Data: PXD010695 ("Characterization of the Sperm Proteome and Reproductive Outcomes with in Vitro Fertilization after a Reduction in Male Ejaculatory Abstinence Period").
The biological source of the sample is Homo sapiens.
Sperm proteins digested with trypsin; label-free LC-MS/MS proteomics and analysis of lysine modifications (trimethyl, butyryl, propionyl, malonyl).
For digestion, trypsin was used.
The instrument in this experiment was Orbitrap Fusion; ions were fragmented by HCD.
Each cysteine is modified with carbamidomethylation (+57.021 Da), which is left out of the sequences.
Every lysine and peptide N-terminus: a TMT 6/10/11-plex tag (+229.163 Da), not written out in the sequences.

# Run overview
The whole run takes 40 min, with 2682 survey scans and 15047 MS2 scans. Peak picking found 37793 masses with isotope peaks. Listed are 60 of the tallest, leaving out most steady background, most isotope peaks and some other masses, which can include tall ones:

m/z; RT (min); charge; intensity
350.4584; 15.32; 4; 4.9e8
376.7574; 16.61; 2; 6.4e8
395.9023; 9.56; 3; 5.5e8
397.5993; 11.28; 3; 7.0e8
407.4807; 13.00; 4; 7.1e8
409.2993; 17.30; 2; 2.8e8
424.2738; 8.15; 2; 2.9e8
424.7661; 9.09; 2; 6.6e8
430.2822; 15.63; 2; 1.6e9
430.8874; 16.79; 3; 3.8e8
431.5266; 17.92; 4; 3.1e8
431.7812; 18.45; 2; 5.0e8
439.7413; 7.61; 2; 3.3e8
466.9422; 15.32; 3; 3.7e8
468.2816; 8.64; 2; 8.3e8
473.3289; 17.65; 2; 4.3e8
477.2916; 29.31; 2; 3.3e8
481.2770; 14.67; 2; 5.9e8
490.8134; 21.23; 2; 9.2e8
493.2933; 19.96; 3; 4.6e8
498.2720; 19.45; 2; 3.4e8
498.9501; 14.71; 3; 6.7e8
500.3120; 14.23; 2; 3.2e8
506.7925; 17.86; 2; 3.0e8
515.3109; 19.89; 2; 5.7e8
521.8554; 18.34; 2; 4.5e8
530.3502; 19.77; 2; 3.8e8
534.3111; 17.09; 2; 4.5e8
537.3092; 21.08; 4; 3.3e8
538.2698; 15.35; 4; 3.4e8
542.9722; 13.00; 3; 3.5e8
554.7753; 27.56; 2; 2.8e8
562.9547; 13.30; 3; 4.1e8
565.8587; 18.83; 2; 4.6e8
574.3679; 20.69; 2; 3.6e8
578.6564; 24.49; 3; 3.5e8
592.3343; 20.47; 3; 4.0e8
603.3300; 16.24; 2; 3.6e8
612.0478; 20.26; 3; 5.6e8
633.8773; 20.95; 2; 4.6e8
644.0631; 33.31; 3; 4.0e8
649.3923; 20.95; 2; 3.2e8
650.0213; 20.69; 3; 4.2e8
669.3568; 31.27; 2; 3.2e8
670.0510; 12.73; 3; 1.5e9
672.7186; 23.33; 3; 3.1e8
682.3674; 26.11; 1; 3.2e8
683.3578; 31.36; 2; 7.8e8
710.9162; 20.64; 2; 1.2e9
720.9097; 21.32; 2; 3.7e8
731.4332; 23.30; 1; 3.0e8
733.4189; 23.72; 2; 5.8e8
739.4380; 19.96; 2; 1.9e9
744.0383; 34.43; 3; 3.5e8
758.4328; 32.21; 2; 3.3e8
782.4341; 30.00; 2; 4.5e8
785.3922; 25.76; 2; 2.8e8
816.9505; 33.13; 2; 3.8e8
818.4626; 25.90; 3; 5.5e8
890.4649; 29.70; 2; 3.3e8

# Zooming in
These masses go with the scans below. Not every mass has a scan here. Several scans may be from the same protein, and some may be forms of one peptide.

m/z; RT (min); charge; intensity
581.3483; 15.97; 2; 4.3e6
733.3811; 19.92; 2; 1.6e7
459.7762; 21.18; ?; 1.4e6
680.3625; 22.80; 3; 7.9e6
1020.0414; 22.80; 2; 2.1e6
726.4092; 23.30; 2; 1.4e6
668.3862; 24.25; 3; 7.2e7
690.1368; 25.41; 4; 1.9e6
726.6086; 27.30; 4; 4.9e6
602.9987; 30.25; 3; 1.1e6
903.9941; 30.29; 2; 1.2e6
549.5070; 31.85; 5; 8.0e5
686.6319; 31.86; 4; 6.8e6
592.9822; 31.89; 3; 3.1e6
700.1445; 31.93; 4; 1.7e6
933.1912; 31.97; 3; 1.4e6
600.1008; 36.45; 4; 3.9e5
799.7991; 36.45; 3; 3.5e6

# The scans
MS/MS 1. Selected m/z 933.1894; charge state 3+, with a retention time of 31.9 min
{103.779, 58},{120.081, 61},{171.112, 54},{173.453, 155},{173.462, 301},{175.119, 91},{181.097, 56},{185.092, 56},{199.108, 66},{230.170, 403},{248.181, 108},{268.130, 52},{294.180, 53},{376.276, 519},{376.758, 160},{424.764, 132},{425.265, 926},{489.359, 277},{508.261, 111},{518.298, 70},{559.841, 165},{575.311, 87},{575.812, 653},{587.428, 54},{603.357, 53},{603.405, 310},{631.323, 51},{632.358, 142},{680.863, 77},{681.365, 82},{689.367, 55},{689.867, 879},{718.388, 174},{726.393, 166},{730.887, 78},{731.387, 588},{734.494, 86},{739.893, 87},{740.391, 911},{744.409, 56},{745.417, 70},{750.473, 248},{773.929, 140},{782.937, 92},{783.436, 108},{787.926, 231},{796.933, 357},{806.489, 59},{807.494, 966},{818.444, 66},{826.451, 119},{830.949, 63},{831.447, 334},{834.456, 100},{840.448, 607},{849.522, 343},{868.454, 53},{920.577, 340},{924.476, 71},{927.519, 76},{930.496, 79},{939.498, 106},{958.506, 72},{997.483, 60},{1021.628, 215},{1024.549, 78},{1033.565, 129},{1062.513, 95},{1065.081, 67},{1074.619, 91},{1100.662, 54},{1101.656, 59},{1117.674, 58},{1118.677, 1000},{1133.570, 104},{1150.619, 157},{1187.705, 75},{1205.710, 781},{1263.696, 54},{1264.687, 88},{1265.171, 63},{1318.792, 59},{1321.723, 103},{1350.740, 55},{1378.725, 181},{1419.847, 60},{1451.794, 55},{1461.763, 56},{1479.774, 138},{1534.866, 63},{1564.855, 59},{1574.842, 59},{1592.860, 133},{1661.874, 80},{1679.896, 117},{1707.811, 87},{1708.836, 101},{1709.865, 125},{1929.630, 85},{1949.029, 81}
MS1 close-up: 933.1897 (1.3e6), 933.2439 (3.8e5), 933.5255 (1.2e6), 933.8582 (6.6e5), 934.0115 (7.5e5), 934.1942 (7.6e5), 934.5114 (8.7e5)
Labelled peaks:
120.081,imm(F)
171.112,internal-LG
181.097,internal-PT-H2O
185.092,internal-SP
199.108,internal-PT
230.170,intact tag
376.276,y1
425.265,b3++
489.359,y2
518.298,b5++
559.841,y8++
575.812,b6++
587.428,b1
603.357,y9++
603.405,y3
632.358,b7++
680.863,b8-H2O++
681.365,b8-H2O++ iso1
689.867,b8++
731.387,b9-H2O++
734.494,b2
740.391,b9++
750.473,y4
787.926,b10-H2O++
796.933,b10++
807.494,y5
831.447,b11-H2O++
840.448,b11++
849.522,b3
920.577,y6
927.519,precursor-NH3+++
930.496,b13-H2O++
939.498,b13++
1021.628,y7
1024.549,b15++
1100.662,y8-H2O
1101.656,y8-NH3
1118.677,y8
1150.619,b6
1187.705,y9-H2O
1205.710,y9
1263.696,b7
1318.792,y10
1378.725,b8
1419.847,y11
1461.763,b9-H2O
1479.774,b9
1534.866,y12
1564.855,a10
1574.842,b10-H2O
1592.860,b10
1661.874,b11-H2O
1679.896,b11
1949.029,y16
Suggested sequence: KFN[Deamidated]GEDIDTISPTLGFNIK - 0.99
From: ADP-ribosylation factor-like protein 2 (ARL2, P36404)

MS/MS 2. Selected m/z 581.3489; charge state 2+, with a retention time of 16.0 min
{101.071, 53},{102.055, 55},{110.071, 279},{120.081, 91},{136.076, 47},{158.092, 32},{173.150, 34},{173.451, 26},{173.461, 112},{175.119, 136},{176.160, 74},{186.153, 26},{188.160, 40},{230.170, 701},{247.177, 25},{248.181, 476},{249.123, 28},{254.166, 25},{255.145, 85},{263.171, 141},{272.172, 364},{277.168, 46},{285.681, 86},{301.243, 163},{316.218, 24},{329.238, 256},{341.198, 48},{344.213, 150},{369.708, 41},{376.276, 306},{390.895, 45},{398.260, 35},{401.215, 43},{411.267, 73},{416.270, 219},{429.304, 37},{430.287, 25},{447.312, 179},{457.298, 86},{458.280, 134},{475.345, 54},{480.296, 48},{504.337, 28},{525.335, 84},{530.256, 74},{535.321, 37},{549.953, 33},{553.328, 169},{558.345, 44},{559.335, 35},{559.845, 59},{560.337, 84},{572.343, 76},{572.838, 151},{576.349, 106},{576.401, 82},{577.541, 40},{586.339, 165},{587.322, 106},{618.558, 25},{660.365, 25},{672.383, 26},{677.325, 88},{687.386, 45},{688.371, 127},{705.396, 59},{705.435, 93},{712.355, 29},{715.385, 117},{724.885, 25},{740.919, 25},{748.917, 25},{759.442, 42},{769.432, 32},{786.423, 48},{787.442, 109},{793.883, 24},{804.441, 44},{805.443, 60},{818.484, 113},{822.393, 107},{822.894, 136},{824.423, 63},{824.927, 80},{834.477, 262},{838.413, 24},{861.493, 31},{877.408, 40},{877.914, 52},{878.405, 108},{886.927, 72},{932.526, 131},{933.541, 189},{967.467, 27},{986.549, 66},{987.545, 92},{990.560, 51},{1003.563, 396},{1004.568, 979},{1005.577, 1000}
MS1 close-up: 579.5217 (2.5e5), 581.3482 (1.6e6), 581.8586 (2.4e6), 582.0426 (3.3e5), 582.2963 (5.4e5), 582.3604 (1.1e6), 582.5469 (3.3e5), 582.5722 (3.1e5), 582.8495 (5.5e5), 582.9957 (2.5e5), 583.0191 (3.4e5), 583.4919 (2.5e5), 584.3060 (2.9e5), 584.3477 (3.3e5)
Labelled peaks:
102.055,imm(E)
230.170,intact tag
376.276,y1
429.304,y2-H2O
430.287,y2-NH3
447.312,y2
558.345,y3-H2O
559.335,y3-NH3
572.343,precursor-H2O++
572.838,precursor-NH3++
576.349,y3
586.339,b4
687.386,a5
715.385,b5
786.423,b6
787.442,y5-NH3
861.493,y6
Suggested sequence: AGLDEAK - 0.90
From: Tetratricopeptide repeat protein 39C (TTC39C, Q8N584)

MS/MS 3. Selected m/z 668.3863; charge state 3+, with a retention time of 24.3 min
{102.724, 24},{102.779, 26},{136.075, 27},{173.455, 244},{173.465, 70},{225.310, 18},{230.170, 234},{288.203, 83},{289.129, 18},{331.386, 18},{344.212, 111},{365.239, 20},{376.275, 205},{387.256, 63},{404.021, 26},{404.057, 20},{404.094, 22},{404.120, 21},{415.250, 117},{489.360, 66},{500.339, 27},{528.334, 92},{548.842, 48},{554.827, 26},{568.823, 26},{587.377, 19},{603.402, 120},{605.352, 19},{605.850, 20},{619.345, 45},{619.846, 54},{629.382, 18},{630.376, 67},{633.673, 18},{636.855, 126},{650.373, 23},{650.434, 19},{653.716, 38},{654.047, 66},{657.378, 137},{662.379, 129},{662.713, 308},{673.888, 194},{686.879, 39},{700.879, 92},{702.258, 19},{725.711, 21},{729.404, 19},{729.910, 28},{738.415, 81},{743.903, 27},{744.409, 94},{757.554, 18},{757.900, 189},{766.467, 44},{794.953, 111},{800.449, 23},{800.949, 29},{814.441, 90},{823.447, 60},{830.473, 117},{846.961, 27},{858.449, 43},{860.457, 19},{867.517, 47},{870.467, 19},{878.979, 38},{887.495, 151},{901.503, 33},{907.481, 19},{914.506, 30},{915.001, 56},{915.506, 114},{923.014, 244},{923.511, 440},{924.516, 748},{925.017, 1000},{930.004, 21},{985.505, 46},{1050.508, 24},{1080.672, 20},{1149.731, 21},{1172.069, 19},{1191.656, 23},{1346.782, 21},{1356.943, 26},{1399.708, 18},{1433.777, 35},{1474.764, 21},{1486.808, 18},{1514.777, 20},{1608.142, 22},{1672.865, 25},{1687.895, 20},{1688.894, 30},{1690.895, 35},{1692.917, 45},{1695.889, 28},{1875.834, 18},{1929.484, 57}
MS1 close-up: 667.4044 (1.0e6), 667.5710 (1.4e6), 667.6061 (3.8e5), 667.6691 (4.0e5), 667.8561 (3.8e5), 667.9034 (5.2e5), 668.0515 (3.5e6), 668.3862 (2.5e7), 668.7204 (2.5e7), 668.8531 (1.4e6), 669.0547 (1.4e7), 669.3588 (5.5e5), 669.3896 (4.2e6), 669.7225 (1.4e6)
Labelled peaks: none made
Suggested sequence: unassigned

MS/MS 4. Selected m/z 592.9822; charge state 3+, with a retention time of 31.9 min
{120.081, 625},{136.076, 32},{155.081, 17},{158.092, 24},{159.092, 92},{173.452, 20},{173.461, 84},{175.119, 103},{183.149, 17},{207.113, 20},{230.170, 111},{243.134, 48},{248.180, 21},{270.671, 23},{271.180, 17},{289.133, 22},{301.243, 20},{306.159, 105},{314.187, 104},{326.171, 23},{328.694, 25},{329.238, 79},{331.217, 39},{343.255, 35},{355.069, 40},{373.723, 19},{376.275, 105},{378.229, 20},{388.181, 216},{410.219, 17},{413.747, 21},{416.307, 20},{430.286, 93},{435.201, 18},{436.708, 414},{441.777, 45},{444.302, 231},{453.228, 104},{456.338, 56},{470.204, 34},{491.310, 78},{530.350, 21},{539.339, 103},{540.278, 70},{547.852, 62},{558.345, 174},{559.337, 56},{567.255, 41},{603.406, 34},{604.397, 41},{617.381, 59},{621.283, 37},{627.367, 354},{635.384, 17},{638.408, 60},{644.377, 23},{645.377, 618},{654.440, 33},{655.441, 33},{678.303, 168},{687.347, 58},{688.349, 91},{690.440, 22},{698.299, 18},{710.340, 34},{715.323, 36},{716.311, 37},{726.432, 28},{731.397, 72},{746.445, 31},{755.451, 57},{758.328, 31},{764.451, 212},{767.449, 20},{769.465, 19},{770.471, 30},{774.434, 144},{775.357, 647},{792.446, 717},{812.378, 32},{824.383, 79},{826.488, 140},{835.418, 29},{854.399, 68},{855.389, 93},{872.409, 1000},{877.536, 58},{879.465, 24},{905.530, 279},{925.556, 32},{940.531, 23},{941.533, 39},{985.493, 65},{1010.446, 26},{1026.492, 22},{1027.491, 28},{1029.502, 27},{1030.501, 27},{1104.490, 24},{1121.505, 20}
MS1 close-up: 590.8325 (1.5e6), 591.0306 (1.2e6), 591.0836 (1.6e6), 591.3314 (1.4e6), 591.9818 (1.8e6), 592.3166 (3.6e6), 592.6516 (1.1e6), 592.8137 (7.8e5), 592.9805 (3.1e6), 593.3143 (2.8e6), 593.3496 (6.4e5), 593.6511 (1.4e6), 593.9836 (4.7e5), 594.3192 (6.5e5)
Labelled peaks:
120.081,imm(F)
155.081,internal-PG
158.092,y1-NH3
159.092,imm(W)
175.119,y1
230.170,intact tag
289.133,y2-NH3
301.243,a1
306.159,y2
329.238,b1
388.181,y6++
430.286,b2
435.201,y3
436.708,y7++
470.204,internal-PGWE
530.350,a3
558.345,b3
567.255,internal-PPGWE
617.381,a4
621.283,y4
627.367,b4-H2O
645.377,b4
678.303,y5
698.299,internal-PPGWEM
758.328,y6-NH3
764.451,a5
774.434,b5-H2O
775.357,y6
792.446,b5
854.399,y7-H2O
855.389,y7-NH3
872.409,y7
877.536,a6
905.530,b6
985.493,y8
Suggested sequence: VTQSFLPPGWEMR - 0.99
From: E3 ubiquitin-protein ligase NEDD4-like (NEDD4L, Q96PU5)
Probable second peptide in the scan: TIPIDGNFFTYTR (3+, m/z 591.98): b2 444.302, y4 540.278, b4 654.440, y5 687.347, b5 769.465, b6 826.488, b7 940.531

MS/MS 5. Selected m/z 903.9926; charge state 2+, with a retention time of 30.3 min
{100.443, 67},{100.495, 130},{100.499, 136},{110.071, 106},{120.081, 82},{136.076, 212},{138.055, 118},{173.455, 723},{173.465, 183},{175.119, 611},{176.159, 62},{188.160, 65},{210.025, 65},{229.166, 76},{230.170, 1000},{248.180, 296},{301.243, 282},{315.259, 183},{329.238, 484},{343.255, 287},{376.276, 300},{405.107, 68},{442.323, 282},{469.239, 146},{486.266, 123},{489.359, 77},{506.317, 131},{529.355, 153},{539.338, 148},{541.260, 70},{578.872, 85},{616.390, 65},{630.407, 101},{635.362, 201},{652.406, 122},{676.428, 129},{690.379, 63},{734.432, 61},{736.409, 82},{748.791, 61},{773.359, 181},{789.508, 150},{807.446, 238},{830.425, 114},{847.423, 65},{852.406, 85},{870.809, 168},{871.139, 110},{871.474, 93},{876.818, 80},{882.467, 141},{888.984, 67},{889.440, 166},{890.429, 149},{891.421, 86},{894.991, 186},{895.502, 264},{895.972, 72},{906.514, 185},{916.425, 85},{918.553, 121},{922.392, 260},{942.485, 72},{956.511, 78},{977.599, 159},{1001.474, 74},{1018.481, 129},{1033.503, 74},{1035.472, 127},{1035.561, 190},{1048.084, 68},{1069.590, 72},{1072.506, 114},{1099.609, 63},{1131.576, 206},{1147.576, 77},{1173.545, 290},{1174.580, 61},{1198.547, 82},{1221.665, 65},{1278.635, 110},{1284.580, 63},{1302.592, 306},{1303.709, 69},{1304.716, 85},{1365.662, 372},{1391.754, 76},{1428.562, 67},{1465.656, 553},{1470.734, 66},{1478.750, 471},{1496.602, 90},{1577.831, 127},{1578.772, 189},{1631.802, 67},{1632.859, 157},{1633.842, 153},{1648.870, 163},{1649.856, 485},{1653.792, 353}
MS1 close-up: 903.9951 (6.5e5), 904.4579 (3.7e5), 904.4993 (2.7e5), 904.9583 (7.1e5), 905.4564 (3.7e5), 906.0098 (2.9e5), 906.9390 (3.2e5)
Labelled peaks:
120.081,imm(F)
175.119,y1
230.170,intact tag
301.243,a1
329.238,b1
442.323,b2
469.239,y4-NH3
486.266,y4
529.355,b3
676.428,b4
789.508,b5
889.440,y8
894.991,precursor-H2O++
918.553,b6
1018.481,y9
1131.576,y10
1278.635,y11
1303.709,b10-H2O
1304.716,b10-H2O iso1
1365.662,y12
1478.750,y13
1632.859,b13
Suggested sequence: VISFIENTSTPVDR - 0.99
From: TBC1 domain family member 23 (TBC1D23, Q9NUY8)
Probable second peptide in the scan: LYETAVEFSSNYR (2+, m/z 904.46): b2 506.317, b3 635.362, b4 736.409, y6 773.359, b5 807.446, b6 906.514, y8 1001.474, b7 1035.561, y9 1072.506, y11 1302.592, y12 1465.656, b11 1470.734

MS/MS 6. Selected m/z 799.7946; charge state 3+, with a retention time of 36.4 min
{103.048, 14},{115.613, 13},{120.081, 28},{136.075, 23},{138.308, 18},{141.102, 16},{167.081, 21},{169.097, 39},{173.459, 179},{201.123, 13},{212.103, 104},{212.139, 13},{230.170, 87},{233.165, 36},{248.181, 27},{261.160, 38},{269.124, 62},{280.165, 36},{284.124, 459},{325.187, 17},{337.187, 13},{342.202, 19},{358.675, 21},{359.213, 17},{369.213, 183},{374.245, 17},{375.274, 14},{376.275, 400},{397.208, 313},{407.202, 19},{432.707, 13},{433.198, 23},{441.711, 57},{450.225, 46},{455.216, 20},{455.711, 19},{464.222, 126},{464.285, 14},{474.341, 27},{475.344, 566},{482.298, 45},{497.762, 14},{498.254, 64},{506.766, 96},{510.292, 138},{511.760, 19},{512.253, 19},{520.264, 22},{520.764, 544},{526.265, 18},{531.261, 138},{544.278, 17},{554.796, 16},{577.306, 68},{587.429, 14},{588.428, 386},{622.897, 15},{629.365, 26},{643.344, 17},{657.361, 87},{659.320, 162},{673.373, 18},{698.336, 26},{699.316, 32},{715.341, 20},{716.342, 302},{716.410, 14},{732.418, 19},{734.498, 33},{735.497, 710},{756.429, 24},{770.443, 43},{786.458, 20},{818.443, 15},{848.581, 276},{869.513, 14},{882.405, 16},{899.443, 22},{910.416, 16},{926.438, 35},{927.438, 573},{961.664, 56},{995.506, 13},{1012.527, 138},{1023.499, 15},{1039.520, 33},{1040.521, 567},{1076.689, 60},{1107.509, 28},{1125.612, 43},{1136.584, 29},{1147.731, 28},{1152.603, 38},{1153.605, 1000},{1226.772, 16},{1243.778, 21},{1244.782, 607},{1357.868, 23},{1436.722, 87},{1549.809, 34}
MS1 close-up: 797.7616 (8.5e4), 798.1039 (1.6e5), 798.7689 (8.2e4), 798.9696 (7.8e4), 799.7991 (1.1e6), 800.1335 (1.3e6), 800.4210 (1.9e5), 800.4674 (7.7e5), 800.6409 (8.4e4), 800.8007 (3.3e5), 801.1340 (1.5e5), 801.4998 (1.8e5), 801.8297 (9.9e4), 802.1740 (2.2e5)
Labelled peaks:
120.081,imm(F)
141.102,internal-PA-CO
169.097,internal-PA
212.103,internal-PN
230.170,intact tag
233.165,internal-IF-CO
261.160,internal-IF
269.124,internal-GPN
284.124,internal-PAD
325.187,internal-PNI
342.202,internal-DII
359.213,b1
374.245,internal-IIF
376.275,y1
397.208,internal-IPAD
475.344,y2
510.292,internal-PADII
531.261,b3
588.428,y3
622.897,y9++
657.361,internal-PADIIF
659.320,b4
698.336,b5-H2O
699.316,b5-NH3
716.342,b5
735.497,y4
848.581,y5
899.443,a7
910.416,b7-NH3
927.438,b7
961.664,y6
1012.527,a8
1023.499,b8-NH3
1040.521,b8
1076.689,y7
1125.612,a9
1136.584,b9-NH3
1147.731,y8
1153.605,b9
1226.772,y9-H2O
1244.782,y9
1357.868,y10
1436.722,b12
1549.809,b13
Suggested sequence: EGDQGPNIIPADIIFIVK - 0.99
From: DnaJ homolog subfamily B member 13 (DNAJB13, P59910)

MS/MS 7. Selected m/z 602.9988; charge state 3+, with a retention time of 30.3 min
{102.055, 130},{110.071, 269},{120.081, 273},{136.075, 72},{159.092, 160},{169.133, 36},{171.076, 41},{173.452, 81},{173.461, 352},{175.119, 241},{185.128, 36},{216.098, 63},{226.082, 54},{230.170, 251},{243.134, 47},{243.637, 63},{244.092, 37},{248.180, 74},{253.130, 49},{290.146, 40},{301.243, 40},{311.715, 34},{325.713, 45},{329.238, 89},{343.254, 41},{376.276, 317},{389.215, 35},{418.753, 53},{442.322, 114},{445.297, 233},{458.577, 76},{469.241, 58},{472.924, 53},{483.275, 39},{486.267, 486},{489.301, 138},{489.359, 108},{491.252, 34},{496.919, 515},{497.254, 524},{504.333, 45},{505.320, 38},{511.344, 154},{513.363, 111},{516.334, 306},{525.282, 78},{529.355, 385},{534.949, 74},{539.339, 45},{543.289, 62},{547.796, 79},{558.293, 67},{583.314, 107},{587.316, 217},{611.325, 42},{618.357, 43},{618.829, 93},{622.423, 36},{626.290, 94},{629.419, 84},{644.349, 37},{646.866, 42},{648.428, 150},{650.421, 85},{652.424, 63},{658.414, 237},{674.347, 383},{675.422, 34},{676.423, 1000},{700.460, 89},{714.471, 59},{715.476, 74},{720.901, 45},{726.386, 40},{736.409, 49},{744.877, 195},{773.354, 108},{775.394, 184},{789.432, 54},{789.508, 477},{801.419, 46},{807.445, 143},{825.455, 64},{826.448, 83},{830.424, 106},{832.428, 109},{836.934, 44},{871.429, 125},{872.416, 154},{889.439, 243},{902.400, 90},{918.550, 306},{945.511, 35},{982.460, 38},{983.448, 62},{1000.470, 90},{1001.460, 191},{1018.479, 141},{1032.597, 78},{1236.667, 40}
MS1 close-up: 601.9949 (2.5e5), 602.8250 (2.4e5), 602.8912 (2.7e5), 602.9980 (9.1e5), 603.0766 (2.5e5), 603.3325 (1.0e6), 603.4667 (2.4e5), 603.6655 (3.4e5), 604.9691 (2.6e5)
Same neutral mass as scan 5, at another charge and at about the same time. Recurring here: that scan's b3, b4, b5, b6, y1, y4, y8 and y9.
Labelled peaks:
102.055,imm(E)
120.081,imm(F)
175.119,y1
216.098,internal-NT
226.082,internal-EN-H2O
230.170,intact tag
243.134,internal-IE
243.637,y4++
244.092,internal-EN
290.146,y2
301.243,a1
329.238,b1
389.215,y3
442.322,b2
469.241,y4-NH3
486.267,y4
511.344,b3-H2O
529.355,b3
587.316,y5
648.428,a4
658.414,b4-H2O
674.347,y6
676.423,b4
775.394,y7
789.508,b5
871.429,y8-H2O
872.416,y8-NH3
889.439,y8
918.550,b6
1000.470,y9-H2O
1001.460,y9-NH3
1018.479,y9
1032.597,b7
Suggested sequence: VISFIENTSTPVDR - 0.99
From: TBC1 domain family member 23 (TBC1D23, Q9NUY8)
Probable second peptide in the scan: LYETAVEFSSNYR (3+, m/z 603.31): y5 626.290, b4 736.409, y6 773.354, b5 807.445, y7 902.400

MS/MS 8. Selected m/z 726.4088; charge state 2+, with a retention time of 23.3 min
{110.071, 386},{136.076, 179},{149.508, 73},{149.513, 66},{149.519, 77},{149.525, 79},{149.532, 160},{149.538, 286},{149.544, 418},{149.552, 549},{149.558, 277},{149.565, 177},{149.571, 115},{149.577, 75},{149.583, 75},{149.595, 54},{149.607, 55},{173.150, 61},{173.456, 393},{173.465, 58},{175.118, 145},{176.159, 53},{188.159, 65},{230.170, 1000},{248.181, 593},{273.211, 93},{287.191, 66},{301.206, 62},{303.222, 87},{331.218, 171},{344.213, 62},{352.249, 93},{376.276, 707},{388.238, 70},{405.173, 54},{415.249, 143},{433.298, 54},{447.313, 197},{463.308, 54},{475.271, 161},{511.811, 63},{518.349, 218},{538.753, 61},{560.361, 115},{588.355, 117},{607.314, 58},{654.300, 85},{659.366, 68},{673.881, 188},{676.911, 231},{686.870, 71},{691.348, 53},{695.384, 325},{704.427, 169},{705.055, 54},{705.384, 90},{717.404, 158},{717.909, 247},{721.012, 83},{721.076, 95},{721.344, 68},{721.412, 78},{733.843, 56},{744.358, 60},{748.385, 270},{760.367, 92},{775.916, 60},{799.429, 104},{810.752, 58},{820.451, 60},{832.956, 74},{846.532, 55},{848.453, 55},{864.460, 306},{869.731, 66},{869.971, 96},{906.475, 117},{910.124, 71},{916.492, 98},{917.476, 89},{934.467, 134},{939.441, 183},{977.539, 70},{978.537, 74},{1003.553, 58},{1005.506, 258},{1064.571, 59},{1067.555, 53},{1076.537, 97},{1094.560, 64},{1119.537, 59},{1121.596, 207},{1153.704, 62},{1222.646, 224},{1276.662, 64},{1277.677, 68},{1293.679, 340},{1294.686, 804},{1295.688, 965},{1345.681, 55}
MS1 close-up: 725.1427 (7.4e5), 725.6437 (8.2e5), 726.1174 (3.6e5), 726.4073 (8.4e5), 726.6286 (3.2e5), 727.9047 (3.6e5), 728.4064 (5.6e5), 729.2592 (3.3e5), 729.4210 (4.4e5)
Labelled peaks:
230.170,intact tag
303.222,a1
331.218,b1
376.276,y1
388.238,b2
447.313,y2
475.271,b3
518.349,y3
560.361,a4
588.355,b4
704.427,y4
717.404,precursor-H2O++
717.909,precursor-H2O++ iso1
748.385,b5
864.460,y5
906.475,a6
934.467,b6
977.539,y6
978.537,y6 iso1
1005.506,b7
1064.571,y7
1076.537,b8
1121.596,y8
Suggested sequence: TGSICWAAK - 0.99
From: Dolichyl-diphosphooligosaccharide--protein glycosyltransferase subunit STT3A (STT3A, P46977)

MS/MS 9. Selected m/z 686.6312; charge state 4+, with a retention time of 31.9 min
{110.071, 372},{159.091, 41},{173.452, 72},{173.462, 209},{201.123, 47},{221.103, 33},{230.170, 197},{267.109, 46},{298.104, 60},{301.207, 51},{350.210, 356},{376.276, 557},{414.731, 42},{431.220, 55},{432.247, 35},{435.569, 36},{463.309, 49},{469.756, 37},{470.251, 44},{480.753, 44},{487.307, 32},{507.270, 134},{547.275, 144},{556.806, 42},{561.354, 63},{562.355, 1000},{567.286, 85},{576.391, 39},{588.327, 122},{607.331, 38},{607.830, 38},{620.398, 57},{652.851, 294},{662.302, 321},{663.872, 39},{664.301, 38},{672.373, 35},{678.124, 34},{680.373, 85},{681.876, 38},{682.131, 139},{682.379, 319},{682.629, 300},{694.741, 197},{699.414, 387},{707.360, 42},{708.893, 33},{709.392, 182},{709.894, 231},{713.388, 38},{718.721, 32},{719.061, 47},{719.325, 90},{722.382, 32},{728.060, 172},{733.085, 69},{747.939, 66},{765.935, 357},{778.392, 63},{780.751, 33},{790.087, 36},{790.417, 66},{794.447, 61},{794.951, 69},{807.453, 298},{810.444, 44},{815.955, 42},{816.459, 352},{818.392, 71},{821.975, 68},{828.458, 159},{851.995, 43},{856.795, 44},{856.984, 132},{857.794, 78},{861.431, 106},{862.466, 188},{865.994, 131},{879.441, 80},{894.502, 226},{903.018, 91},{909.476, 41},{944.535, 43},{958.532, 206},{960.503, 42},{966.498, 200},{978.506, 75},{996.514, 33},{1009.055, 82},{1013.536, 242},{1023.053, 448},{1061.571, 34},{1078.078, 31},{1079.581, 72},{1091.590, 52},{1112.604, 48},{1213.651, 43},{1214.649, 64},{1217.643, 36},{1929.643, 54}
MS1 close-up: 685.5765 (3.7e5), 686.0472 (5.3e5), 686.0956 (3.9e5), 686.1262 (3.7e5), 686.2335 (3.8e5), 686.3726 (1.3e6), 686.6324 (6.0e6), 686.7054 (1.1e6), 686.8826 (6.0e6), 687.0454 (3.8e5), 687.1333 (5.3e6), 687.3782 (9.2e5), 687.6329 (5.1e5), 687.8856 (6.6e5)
Labelled peaks:
110.071,imm(H)
159.091,imm(W)
201.123,internal-TV
230.170,intact tag
267.109,internal-EH
301.207,b1
350.210,y3++
376.276,y1
414.731,y4++
432.247,b2
469.756,y5-H2O++
470.251,y5-NH3++
487.307,internal-KE
507.270,y6++
547.275,b3
556.806,y7++
562.355,y2
588.327,b7++
607.331,y8++
607.830,y8++ iso1
652.851,b8++
662.302,b4
663.872,y9++
682.131,precursor-H2O++++
682.379,precursor-NH3++++
682.629,precursor-NH3++++ iso1
694.741,y14+++
699.414,y3
709.392,b9++
709.894,b9++ iso1
719.325,b5
728.060,b16+++
733.085,y15+++
765.935,b10++
790.087,b17+++
790.417,b17+++ iso1
807.453,b11-H2O++
810.444,y4-H2O
816.459,b11++
818.392,b6
828.458,y4
856.984,b12-H2O++
865.994,b12++
894.502,b13++
958.532,b14++
996.514,y6-NH3
1013.536,y6
1023.053,b15++
1091.590,b16++
1112.604,y7
1213.651,y8
1214.649,y8 iso1
Suggested sequence: AMDDGVKELLTVGQEHWK - 0.99
From: Sorting nexin-9 (SNX9, Q9Y5X1)
Probable second peptide in the scan: FDQSATVLGTQIFTSGR (3+, m/z 686.37): y5 567.286, y6 680.373, b4 707.360, b5 778.392, b6 879.441, y8 909.476, y9 966.498, b7 978.506, y10 1079.581

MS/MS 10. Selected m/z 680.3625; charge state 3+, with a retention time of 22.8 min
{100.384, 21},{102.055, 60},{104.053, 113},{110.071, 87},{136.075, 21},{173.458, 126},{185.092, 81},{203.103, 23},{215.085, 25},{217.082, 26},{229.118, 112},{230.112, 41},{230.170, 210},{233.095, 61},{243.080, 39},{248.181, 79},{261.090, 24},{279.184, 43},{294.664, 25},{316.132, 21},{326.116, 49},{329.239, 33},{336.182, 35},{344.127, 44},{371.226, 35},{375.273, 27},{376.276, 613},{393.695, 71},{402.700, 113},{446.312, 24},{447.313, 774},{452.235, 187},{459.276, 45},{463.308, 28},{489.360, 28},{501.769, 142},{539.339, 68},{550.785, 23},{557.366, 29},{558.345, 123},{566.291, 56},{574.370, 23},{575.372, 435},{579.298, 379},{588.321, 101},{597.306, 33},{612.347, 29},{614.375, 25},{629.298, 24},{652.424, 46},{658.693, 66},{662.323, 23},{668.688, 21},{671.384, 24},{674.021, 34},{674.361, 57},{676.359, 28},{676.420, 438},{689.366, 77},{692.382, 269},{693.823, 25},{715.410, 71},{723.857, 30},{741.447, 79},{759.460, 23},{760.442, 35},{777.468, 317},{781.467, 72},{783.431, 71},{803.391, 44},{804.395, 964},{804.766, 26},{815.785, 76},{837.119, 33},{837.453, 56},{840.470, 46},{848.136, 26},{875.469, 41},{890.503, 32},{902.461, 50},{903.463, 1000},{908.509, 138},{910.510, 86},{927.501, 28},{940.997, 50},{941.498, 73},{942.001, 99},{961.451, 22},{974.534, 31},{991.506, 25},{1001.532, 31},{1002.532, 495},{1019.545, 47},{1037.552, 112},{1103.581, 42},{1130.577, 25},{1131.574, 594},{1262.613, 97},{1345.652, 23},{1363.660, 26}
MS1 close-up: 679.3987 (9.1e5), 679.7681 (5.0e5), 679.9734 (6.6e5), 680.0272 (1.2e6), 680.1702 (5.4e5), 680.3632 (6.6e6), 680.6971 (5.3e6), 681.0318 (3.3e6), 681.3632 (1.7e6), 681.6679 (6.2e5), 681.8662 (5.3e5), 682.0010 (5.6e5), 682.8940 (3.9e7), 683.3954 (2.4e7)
Labelled peaks:
102.055,imm(E)
104.053,imm(M)
185.092,internal-TT-H2O
203.103,internal-TT
215.085,internal-MT-H2O
217.082,internal-TD
229.118,internal-VE
230.112,internal-TQ
230.170,intact tag
233.095,internal-MT
243.080,internal-EM-H2O
261.090,internal-EM
376.276,y1
447.313,y2
459.276,b2
557.366,y3-H2O
558.345,y3-NH3
575.372,y3
588.321,b3
674.361,precursor-H2O+++
676.420,y4
689.366,b4
759.460,y5-H2O
760.442,y5-NH3
777.468,y5
804.395,b5
875.469,a6
890.503,y6-H2O
903.463,b6
908.509,y6
974.534,a7
1002.532,b7
1019.545,y7-H2O
1037.552,y7
1103.581,a8
1131.574,b8
1262.613,b9
1345.652,b10-H2O
1363.660,b10
Suggested sequence: TQETDVVEMTTQAK - 0.99
From: Golgi-associated RAB2 interactor protein 5B (GARIN5B, Q8N5Q1)

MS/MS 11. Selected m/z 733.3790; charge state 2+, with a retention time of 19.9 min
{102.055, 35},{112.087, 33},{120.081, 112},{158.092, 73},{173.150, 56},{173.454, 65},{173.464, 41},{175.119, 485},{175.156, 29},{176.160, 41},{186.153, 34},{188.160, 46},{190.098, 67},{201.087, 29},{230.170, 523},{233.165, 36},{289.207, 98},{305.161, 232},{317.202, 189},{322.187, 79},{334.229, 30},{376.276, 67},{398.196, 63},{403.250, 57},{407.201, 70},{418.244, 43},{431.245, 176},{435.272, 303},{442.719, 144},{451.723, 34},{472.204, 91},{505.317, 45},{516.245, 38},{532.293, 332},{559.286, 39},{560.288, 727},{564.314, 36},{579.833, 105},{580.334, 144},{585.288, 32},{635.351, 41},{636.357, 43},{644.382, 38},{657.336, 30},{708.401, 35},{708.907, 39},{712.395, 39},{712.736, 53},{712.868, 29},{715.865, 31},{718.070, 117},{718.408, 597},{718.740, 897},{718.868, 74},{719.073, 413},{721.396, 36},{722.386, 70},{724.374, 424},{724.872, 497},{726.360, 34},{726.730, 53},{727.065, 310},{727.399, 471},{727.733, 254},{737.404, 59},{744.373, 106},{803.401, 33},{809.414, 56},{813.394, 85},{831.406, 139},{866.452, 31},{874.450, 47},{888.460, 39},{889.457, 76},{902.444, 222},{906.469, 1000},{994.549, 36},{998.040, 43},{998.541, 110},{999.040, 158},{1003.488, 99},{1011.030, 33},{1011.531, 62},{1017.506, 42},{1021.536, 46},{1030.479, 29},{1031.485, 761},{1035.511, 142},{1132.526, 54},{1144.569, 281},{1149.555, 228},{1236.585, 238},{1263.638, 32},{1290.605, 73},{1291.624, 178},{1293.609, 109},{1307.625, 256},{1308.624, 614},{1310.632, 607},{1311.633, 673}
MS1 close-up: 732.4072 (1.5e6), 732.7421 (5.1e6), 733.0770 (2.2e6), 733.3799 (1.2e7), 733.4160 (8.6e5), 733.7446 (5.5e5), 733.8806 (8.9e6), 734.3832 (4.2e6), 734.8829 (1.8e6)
Labelled peaks:
102.055,imm(E)
112.087,imm(R-NH3)
120.081,imm(F)
158.092,y1-NH3
175.119,y1
201.087,internal-AE
230.170,intact tag
289.207,a1
305.161,y2-NH3
317.202,b1
322.187,y2
403.250,a2
418.244,y3-NH3
431.245,b2
435.272,y3
472.204,internal-PSSAE
532.293,a3
560.288,b3
564.314,y4
585.288,internal-PSSAEI
635.351,y5
657.336,b4
722.386,y6
724.374,precursor-H2O++
724.872,precursor-NH3++
726.360,b5-H2O
744.373,b5
809.414,y7
813.394,b6-H2O
831.406,b6
874.450,a7
888.460,y8-H2O
902.444,b7
906.469,y8
1003.488,a8
1017.506,y9-H2O
1031.485,b8
1035.511,y9
1132.526,y10-NH3
1144.569,b9
1149.555,y10
Suggested sequence: SNEPSSAEIFR - 0.99
From: DnaJ homolog subfamily B member 13 (DNAJB13, P59910)

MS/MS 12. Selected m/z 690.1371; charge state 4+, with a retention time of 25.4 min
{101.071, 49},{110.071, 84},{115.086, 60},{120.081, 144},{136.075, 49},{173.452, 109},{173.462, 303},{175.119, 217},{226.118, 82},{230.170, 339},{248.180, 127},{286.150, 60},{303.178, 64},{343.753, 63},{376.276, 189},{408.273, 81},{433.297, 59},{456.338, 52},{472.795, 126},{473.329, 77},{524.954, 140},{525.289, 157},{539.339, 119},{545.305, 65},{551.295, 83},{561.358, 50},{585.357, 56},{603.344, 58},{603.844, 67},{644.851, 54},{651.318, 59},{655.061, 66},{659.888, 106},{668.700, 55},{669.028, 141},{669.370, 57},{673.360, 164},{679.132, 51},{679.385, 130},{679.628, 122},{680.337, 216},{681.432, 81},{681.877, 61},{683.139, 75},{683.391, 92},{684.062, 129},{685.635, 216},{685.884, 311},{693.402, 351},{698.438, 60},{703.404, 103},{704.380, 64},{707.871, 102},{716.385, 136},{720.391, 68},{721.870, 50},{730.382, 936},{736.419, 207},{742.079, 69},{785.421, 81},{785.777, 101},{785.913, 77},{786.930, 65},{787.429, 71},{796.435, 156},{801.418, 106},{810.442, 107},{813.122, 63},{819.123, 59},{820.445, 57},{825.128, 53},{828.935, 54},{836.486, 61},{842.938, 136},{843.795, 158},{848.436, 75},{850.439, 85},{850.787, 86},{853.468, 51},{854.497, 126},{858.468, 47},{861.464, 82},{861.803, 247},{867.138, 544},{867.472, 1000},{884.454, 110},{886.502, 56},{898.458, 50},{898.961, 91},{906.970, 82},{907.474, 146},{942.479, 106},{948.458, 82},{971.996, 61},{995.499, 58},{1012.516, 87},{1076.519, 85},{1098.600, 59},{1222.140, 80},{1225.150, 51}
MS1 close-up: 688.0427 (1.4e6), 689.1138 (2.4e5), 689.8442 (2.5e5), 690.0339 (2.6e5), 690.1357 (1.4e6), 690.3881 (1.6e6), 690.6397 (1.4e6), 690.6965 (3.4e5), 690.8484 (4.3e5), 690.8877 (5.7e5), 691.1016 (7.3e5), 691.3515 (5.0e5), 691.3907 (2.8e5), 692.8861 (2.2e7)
Labelled peaks:
101.071,imm(Q)
120.081,imm(F)
175.119,y1
230.170,intact tag
286.150,y2-NH3
303.178,y2
343.753,b2++
408.273,b3++
472.795,b4++
551.295,y4
603.344,b7++
603.844,b7++ iso1
655.061,b12+++
659.888,b8++
680.337,y5
685.635,precursor-H2O++++
685.884,precursor-NH3++++
693.402,b13+++
703.404,b9++
720.391,y10++
736.419,b14+++
810.442,y17+++
819.123,b16+++
820.445,y12++
861.803,b17+++
898.961,y14-NH3++
907.474,y14++
971.996,y15++
Suggested sequence: VKEESSSISSLKDEFTQR - 0.99
From: TATA element modulatory factor (TMF1, P82094)

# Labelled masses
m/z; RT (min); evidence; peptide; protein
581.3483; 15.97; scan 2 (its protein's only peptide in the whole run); AGLDEAK; TTC39C (rests on one peptide)
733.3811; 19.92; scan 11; SNEPSSAEIFR; DNAJB13
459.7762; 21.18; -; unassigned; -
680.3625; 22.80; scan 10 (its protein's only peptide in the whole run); TQETDVVEMTTQAK; GARIN5B (rests on one peptide)
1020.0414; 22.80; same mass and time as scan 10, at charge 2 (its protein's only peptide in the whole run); TQETDVVEMTTQAK; GARIN5B (rests on one peptide)
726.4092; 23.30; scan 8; TGSICWAAK; STT3A
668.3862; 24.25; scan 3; unassigned; -
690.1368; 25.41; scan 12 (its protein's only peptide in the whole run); VKEESSSISSLKDEFTQR; TMF1 (rests on one peptide)
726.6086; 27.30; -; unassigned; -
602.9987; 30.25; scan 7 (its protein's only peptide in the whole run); VISFIENTSTPVDR; TBC1D23 (rests on one peptide)
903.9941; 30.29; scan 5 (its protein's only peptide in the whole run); VISFIENTSTPVDR; TBC1D23 (rests on one peptide)
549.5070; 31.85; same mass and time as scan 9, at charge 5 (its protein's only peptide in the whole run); AMDDGVKELLTVGQEHWK; SNX9 (rests on one peptide)
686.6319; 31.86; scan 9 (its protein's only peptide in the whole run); AMDDGVKELLTVGQEHWK; SNX9 (rests on one peptide)
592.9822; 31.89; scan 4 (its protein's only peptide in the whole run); VTQSFLPPGWEMR; NEDD4L (rests on one peptide)
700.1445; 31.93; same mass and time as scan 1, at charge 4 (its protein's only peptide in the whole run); KFN[Deamidated]GEDIDTISPTLGFNIK; ARL2 (rests on one peptide)
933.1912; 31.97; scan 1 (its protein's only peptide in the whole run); KFN[Deamidated]GEDIDTISPTLGFNIK; ARL2 (rests on one peptide)
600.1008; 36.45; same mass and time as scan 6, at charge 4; EGDQGPNIIPADIIFIVK; DNAJB13
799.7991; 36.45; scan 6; EGDQGPNIIPADIIFIVK; DNAJB13

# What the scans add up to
- Scans 6 and 11: 2 peptides of DnaJ homolog subfamily B member 13 (DNAJB13, P59910). These scans cover residues 36-46 and 199-216 of its 316 residues.